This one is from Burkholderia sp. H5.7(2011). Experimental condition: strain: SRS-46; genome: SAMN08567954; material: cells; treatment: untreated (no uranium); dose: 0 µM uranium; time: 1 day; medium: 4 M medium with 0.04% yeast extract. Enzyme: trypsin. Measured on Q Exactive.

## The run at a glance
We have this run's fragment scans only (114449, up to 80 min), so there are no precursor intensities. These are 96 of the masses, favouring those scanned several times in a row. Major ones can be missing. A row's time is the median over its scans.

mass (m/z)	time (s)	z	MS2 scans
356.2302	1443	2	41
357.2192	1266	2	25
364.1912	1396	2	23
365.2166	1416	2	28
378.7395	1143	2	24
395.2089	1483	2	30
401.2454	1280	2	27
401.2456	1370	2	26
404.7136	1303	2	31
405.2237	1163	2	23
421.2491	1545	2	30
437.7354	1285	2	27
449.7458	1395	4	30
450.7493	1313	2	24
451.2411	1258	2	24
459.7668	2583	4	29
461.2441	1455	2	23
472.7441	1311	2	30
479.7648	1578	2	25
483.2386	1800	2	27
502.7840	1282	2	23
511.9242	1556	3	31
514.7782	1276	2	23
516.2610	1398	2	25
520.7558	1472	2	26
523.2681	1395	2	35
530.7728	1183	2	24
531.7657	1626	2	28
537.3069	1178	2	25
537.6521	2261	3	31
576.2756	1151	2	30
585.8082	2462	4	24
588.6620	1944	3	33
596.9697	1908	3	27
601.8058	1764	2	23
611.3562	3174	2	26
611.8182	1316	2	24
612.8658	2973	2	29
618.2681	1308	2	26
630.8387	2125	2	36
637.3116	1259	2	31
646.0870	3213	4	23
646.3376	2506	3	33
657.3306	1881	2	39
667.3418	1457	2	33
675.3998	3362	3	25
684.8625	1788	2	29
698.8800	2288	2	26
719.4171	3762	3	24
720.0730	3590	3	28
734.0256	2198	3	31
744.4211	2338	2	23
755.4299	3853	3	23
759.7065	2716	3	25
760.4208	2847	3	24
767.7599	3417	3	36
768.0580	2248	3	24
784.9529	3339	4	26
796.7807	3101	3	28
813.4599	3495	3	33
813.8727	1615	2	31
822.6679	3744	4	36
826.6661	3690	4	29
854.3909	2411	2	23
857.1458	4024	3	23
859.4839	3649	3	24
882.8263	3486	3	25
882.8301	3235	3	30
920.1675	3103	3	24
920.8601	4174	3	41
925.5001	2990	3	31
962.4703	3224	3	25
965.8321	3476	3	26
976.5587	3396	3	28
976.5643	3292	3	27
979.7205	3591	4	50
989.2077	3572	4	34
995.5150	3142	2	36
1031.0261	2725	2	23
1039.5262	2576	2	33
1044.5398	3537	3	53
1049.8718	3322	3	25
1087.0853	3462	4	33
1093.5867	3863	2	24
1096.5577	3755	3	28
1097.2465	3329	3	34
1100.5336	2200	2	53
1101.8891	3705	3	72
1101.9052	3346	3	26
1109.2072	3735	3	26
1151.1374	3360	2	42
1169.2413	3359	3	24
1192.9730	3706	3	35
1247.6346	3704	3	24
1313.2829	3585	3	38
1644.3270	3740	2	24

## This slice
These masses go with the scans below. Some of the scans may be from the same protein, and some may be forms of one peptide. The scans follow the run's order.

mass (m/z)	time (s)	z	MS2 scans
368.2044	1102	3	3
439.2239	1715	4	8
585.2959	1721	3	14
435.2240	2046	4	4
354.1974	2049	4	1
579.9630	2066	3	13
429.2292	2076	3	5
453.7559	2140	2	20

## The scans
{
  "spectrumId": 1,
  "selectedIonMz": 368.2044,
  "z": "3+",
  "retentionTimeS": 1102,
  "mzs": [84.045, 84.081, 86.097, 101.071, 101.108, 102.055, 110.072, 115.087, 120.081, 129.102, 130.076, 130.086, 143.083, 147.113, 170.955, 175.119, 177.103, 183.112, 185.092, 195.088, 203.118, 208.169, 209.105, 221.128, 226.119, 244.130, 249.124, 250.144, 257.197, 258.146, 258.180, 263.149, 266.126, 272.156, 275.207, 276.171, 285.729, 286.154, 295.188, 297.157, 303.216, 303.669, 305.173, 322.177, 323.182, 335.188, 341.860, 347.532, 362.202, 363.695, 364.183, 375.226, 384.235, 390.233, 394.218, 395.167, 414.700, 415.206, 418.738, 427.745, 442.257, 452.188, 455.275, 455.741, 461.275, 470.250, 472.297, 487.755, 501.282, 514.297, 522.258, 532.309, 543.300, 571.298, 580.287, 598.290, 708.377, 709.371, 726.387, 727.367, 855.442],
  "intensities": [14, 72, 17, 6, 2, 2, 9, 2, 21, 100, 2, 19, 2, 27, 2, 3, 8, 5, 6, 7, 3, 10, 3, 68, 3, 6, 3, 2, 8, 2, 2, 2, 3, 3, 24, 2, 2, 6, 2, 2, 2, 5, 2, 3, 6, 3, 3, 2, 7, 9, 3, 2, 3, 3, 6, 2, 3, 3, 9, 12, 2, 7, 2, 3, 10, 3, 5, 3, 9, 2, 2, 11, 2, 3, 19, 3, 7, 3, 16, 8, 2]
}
Interpretation: TFKGHAADKK
Posterior probability: 0.99
Source protein: Small ribosomal subunit protein uS19 (rpsS, A0A081V0Y2, Burkholderia cepacia)
What each peak is:
84.081 → immonium K-NH3
101.108 → immonium K
110.072 → immonium H
115.087 → int. AA-CO
120.081 → immonium F
129.102 → y1-H2O
130.086 → y1-NH3
143.083 → int. AA
147.113 → y1
195.088 → int. GH
209.105 → int. HA
221.128 → a2
244.130 → int. DK
249.124 → b2
257.197 → y2-H2O
258.146 → y5-NH3++
258.180 → y2-NH3
266.126 → int. GHA
275.207 → y2
276.171 → int. FK
286.154 → b5++
323.182 → int. KGH
335.188 → y6++
362.202 → precursor-H2O+++
363.695 → y7++
390.233 → y3
394.218 → int. KGHA
395.167 → int. HAAD
414.700 → b8++
418.738 → y8-H2O++
427.745 → y8++
461.275 → y4
470.250 → int. FKGH
501.282 → y9++
514.297 → y5-H2O
532.309 → y5
543.300 → a5
571.298 → b5
708.377 → y7-H2O
709.371 → y7-NH3
726.387 → y7
Probably co-isolated: IRNAQM(ox)VEK/3 at m/z 368.87, with y3 375.226, b3 384.235, b4 455.275, y4 522.258

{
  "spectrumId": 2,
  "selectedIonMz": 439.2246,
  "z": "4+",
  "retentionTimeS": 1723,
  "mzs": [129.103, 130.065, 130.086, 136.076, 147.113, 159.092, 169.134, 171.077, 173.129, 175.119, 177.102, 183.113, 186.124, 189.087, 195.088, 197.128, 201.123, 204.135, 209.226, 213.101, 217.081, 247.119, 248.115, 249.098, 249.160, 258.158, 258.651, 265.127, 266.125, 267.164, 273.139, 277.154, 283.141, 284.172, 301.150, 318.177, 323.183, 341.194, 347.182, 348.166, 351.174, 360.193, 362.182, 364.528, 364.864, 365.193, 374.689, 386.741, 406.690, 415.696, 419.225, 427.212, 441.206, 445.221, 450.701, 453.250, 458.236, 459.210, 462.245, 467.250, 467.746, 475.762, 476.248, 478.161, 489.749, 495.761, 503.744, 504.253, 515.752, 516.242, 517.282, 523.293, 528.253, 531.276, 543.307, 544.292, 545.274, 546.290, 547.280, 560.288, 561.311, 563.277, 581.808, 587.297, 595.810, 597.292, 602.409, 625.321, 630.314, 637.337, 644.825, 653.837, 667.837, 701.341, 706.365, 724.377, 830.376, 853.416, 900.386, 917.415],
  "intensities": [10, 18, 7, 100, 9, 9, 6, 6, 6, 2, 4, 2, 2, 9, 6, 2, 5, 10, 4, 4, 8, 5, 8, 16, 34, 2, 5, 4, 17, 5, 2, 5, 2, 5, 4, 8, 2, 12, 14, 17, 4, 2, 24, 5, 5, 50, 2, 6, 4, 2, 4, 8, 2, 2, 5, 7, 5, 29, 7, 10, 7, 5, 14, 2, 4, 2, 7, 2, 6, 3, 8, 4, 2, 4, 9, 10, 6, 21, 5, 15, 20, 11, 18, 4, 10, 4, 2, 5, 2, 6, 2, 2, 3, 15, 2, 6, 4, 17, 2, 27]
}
Interpretation: QHVPVYISENM(ox)VGHK
Posterior probability: 0.99
Source protein: Small ribosomal subunit protein uS19 (rpsS, A0A081V0Y2, Burkholderia cepacia)
What each peak is:
129.103 → y1-H2O
130.086 → y1-NH3
136.076 → immonium Y
147.113 → y1
169.134 → int. VP-CO
173.129 → int. IS-CO
183.113 → int. IS-H2O
189.087 → int. SE-CO
195.088 → int. GH
197.128 → int. VP
201.123 → int. IS
217.081 → int. SE
248.115 → b2-H2O
249.098 → b2-NH3
249.160 → int. YI-CO
266.125 → b2
277.154 → int. YI
284.172 → y2
323.183 → y3-H2O
341.194 → y3
347.182 → b3-H2O
348.166 → b3-NH3
351.174 → y6++
360.193 → int. PVY
365.193 → b3
406.690 → y7-H2O++
415.696 → y7++
427.212 → y8-CH4SO++
445.221 → b4-NH3
450.701 → y8-NH3++
459.210 → y8++
462.245 → b4
478.161 → int. SENM(ox)
515.752 → y9++
543.307 → b5-H2O
544.292 → b5-NH3
561.311 → b5
587.297 → y5
637.337 → y6-CH4SO
701.341 → y6
706.365 → b6-H2O
724.377 → b6
830.376 → y7
853.416 → y8-CH4SO
900.386 → y8-NH3
917.415 → y8

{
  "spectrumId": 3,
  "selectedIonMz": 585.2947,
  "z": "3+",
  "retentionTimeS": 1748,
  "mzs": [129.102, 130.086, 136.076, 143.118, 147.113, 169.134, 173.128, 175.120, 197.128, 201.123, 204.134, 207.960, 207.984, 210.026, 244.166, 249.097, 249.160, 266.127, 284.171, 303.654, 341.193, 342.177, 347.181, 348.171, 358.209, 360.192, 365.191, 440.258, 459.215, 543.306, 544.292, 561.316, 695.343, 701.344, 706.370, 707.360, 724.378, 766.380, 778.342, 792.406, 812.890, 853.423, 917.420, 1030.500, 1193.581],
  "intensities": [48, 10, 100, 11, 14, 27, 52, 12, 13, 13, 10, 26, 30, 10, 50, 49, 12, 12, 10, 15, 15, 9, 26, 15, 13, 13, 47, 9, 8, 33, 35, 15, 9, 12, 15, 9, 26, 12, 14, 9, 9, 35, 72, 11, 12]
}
Same neutral mass as scan 2, in a different charge state and at about the same time. Recurring here: scan 2's b5, b6, y1, y2, y3, y6, y8 and y8++.
Interpretation: QHVPVYISENM(ox)VGHK
Posterior probability: 0.99
Source protein: Small ribosomal subunit protein uS19 (rpsS, A0A081V0Y2, Burkholderia cepacia)
What each peak is:
129.102 → y1-H2O
130.086 → y1-NH3
136.076 → immonium Y
147.113 → y1
169.134 → int. VP-CO
173.128 → int. IS-CO
197.128 → int. VP
201.123 → int. IS
249.097 → b2-NH3
266.127 → b2
284.171 → y2
341.193 → y3
347.181 → b3-H2O
348.171 → b3-NH3
360.192 → int. PVY
365.191 → b3
440.258 → y4
459.215 → y8++
543.306 → b5-H2O
544.292 → b5-NH3
561.316 → b5
695.343 → y12++
701.344 → y6
706.370 → b6-H2O
707.360 → b6-NH3
724.378 → b6
766.380 → y7-CH4SO
853.423 → y8-CH4SO
917.420 → y8
1030.500 → y9
1193.581 → y10

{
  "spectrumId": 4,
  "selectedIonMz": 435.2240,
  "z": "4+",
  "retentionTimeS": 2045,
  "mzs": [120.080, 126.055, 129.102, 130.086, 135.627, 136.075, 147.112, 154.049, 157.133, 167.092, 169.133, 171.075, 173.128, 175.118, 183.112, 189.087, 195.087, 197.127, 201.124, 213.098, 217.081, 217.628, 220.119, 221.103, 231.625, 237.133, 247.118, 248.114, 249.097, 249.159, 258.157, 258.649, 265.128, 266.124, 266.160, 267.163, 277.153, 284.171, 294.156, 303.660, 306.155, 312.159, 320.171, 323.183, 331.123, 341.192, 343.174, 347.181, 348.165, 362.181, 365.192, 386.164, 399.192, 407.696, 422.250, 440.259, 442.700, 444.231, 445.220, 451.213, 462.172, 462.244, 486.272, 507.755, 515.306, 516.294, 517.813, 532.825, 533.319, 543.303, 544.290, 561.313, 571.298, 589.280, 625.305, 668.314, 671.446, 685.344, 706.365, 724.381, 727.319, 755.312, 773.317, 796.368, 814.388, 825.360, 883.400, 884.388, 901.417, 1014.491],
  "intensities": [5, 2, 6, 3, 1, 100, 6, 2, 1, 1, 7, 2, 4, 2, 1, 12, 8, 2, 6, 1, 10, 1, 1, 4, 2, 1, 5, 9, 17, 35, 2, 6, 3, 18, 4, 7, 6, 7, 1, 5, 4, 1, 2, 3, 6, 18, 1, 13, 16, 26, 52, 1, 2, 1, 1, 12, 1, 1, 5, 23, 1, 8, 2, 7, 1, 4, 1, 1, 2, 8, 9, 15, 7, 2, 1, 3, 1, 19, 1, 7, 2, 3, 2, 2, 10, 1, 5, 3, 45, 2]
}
Compared with scan 3, the neutral mass is about 16.00 Da lighter. Shared peaks include that scan's b2, b3, b5, b6, y1, y2, y3 and y4. Shifted by that mass, divided by the ion's charge: that scan's y6 to 685.344, y8 to 901.417, y8++ to 451.213, y9 to 1014.491.
Interpretation: QHVPVYISENMVGHK
Posterior probability: 0.99
Source protein: Small ribosomal subunit protein uS19 (rpsS, A0A081V0Y2, Burkholderia cepacia)
What each peak is:
129.102 → y1-H2O
130.086 → y1-NH3
136.075 → immonium Y
147.112 → y1
167.092 → int. GH-CO
169.133 → int. VP-CO
173.128 → int. IS-CO
183.112 → int. IS-H2O
189.087 → int. SE-CO
195.087 → int. GH
197.127 → int. VP
201.124 → int. IS
217.081 → int. SE
231.625 → b4++
237.133 → int. HV
248.114 → b2-H2O
249.097 → b2-NH3
249.159 → int. YI-CO
266.124 → b2
266.160 → y2-H2O
277.153 → int. YI
284.171 → y2
294.156 → int. VGH
323.183 → y3-H2O
331.123 → int. SEN
341.192 → y3
343.174 → y6++
347.181 → b3-H2O
348.165 → b3-NH3
365.192 → b3
407.696 → y7++
422.250 → y4-H2O
440.259 → y4
442.700 → y8-NH3++
444.231 → b4-H2O
445.220 → b4-NH3
451.213 → y8++
462.244 → b4
507.755 → y9++
533.319 → a5
543.303 → b5-H2O
544.290 → b5-NH3
561.313 → b5
571.298 → y5
589.280 → y10++
668.314 → y6-NH3
685.344 → y6
706.365 → b6-H2O
724.381 → b6
796.368 → y7-H2O
814.388 → y7
883.400 → y8-H2O
884.388 → y8-NH3
901.417 → y8
1014.491 → y9

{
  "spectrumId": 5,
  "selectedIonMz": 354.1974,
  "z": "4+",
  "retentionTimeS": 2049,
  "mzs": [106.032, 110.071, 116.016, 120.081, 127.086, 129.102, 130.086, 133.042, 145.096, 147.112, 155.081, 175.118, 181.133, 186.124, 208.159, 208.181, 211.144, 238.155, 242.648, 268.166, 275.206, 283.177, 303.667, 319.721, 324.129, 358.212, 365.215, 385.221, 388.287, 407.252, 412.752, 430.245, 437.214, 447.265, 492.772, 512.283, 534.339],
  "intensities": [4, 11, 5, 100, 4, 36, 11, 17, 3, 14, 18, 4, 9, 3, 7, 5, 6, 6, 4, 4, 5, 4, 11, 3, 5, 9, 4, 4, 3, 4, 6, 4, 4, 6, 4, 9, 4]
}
Interpretation: KGPFC(cam)DAHLLKK
Posterior probability: 0.99
Source protein: Small ribosomal subunit protein uS19 (rpsS, A0A081V0Y2, Burkholderia cepacia)
What each peak is:
110.071 → immonium H
120.081 → immonium F
127.086 → int. GP-CO
129.102 → y1-H2O
130.086 → y1-NH3
133.042 → immonium C(cam)
147.112 → y1
155.081 → int. GP
186.124 → b2
275.206 → y2
283.177 → b3
319.721 → y5++
324.129 → int. DAH
388.287 → y3
412.752 → y7++
430.245 → b4
437.214 → int. DAHL
492.772 → y8++

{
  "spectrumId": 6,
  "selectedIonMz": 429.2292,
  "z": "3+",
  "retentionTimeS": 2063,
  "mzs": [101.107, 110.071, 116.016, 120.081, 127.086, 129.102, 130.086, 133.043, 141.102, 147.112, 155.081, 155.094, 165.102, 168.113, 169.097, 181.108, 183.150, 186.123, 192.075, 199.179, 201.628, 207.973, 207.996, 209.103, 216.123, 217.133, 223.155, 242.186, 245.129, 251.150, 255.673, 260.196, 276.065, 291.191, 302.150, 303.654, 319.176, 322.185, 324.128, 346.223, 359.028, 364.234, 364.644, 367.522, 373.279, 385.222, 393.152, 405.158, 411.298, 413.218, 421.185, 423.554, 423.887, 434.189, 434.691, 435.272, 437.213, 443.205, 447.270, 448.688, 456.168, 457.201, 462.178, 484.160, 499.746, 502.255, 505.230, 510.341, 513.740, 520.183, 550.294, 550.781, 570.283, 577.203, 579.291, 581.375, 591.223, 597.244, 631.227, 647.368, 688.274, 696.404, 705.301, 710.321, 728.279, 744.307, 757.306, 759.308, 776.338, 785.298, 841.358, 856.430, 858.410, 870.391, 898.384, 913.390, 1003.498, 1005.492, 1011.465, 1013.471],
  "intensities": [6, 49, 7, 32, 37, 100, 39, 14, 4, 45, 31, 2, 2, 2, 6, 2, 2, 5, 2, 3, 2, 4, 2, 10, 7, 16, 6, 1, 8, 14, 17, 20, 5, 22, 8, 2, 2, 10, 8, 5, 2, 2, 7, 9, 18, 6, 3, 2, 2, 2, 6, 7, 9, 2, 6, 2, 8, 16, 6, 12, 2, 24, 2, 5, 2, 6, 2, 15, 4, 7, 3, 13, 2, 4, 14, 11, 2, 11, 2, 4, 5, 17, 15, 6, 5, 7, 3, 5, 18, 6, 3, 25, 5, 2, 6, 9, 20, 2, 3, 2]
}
Compared with scan 5, this peptide measures about 128.09 Da lighter. Recurring here: scan 5's b2 and y1. Shifted by that mass, divided by the ion's charge: scan 5's y3 to 260.196 (y2 here), y5++ to 255.673 (y4++ here).
Interpretation: KGPFC(cam)DAHLLK
Posterior probability: 0.99
Source protein: Small ribosomal subunit protein uS19 (rpsS, A0A081V0Y2, Burkholderia cepacia)
What each peak is:
101.107 → a1
110.071 → immonium H
120.081 → immonium F
127.086 → int. GP-CO
129.102 → y1-H2O
130.086 → y1-NH3
133.043 → immonium C(cam)
147.112 → y1
155.081 → int. GP
168.113 → b2-H2O
169.097 → b2-NH3
181.108 → int. AH-CO
186.123 → b2
209.103 → int. AH
217.133 → int. PF-CO
223.155 → int. HL-CO
242.186 → y2-H2O
245.129 → int. PF
251.150 → int. HL
255.673 → y4++
260.196 → y2
276.065 → int. C(cam)D
291.191 → y5++
302.150 → int. GPF
322.185 → int. AHL
324.128 → int. DAH
364.234 → int. HLL
367.522 → y9+++
373.279 → y3
405.158 → int. PFC(cam)
413.218 → b4-NH3
423.554 → precursor-NH3+++
423.887 → precursor-NH3+++ iso1
435.272 → int. AHLL
437.213 → int. DAHL
448.688 → b8-NH3++
457.201 → b8++
462.178 → int. GPFC(cam)
484.160 → int. C(cam)DAH
502.255 → y8++
505.230 → b9-NH3++
510.341 → y4
513.740 → b9++
520.183 → int. PFC(cam)D
550.781 → y9++
570.283 → b10++
579.291 → y10++
581.375 → y5
591.223 → int. PFC(cam)DA
688.274 → b6-NH3
696.404 → y6
705.301 → b6
728.279 → int. PFC(cam)DAH
759.308 → b7-NH3
776.338 → b7
856.430 → y7
913.390 → b8
1003.498 → y8

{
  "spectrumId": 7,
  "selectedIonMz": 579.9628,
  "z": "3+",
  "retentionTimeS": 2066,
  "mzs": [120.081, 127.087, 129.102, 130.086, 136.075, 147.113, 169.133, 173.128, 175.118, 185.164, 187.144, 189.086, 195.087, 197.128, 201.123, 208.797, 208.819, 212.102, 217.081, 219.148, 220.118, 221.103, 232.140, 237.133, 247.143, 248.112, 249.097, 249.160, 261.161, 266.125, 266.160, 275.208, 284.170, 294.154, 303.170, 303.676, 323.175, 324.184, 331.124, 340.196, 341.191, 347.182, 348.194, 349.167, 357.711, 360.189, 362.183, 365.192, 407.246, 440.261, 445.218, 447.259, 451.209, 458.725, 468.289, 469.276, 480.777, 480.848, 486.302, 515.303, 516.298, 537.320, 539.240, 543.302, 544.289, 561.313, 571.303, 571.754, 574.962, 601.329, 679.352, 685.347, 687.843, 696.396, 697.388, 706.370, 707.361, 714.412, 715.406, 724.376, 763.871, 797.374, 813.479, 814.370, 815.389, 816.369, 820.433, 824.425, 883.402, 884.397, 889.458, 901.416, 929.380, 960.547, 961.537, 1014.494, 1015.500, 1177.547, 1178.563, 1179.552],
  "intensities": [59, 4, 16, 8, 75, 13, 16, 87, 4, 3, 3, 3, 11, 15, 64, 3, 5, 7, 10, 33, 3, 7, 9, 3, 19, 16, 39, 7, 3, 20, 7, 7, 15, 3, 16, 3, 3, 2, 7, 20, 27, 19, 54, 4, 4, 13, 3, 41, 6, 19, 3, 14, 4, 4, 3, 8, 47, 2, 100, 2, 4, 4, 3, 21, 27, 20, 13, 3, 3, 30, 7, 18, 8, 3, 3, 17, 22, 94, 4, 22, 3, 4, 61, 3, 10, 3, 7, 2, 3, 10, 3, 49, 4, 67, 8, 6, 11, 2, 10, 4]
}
Same neutral mass as scan 4, in a different charge state and at about the same time. Recurring here: that scan's y2, y3, y4, y5, y6, y8, y8++ and y9.
Interpretation: QHVPVYISENMVGHK
Posterior probability: 0.99
Source protein: Small ribosomal subunit protein uS19 (rpsS, A0A081V0Y2, Burkholderia cepacia)
What each peak is:
129.102 → y1-H2O
130.086 → y1-NH3
136.075 → immonium Y
147.113 → y1
248.112 → b2-H2O
249.097 → b2-NH3
266.125 → b2
266.160 → y2-H2O
284.170 → y2
294.154 → int. VGH
331.124 → int. SEN
341.191 → y3
347.182 → b3-H2O
360.189 → int. PVY
365.192 → b3
440.261 → y4
445.218 → b4-NH3
451.209 → y8++
543.302 → b5-H2O
544.289 → b5-NH3
561.313 → b5
571.303 → y5
685.347 → y6
706.370 → b6-H2O
724.376 → b6
820.433 → b7-NH3
883.402 → y8-H2O
884.397 → y8-NH3
901.416 → y8
1014.494 → y9
Probably co-isolated: SLFVIDPNKK/2 at m/z 580.84, with b2 201.123, y2 275.208, b4 447.259, y4 486.302, y5 601.329, y6 714.412, y7 813.479, y8 960.547

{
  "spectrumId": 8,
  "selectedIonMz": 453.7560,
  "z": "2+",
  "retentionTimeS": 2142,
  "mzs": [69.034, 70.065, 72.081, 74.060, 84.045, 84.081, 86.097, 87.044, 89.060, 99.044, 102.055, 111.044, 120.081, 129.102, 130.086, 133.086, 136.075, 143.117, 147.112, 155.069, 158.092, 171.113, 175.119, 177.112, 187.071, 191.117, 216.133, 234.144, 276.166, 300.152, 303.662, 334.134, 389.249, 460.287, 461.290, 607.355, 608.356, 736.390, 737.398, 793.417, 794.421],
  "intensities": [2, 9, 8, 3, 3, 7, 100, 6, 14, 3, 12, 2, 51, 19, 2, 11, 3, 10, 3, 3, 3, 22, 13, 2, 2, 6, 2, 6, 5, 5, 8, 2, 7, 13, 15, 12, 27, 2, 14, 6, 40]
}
Interpretation: LGEFALTR
Posterior probability: 0.99
Source protein: Small ribosomal subunit protein uS19 (rpsS, A0A081V0Y2, Burkholderia cepacia)
What each peak is:
74.060 → immonium T
84.045 → immonium E-H2O
86.097 → immonium L/I
102.055 → immonium E
120.081 → immonium F
143.117 → a2
158.092 → y1-NH3
171.113 → b2
175.119 → y1
187.071 → int. GE
276.166 → y2
300.152 → b3
389.249 → y3
460.287 → y4
607.355 → y5
736.390 → y6
793.417 → y7

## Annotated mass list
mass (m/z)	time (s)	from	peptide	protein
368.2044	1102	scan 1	TFKGHAADKK	rpsS
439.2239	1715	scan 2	QHVPVYISENM(ox)VGHK	rpsS
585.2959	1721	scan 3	QHVPVYISENM(ox)VGHK	rpsS
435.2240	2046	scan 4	QHVPVYISENMVGHK	rpsS
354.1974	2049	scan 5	KGPFC(cam)DAHLLKK	rpsS
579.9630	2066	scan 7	QHVPVYISENMVGHK	rpsS
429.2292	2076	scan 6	KGPFC(cam)DAHLLK	rpsS
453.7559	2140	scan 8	LGEFALTR	rpsS

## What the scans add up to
- Scans 1, 2, 3, 4, 5, 6, 7 and 8: 5 peptides of Small ribosomal subunit protein uS19 (rpsS, A0A081V0Y2, Burkholderia cepacia). These scans cover residues 7-18 and 56-88 of its 91 residues.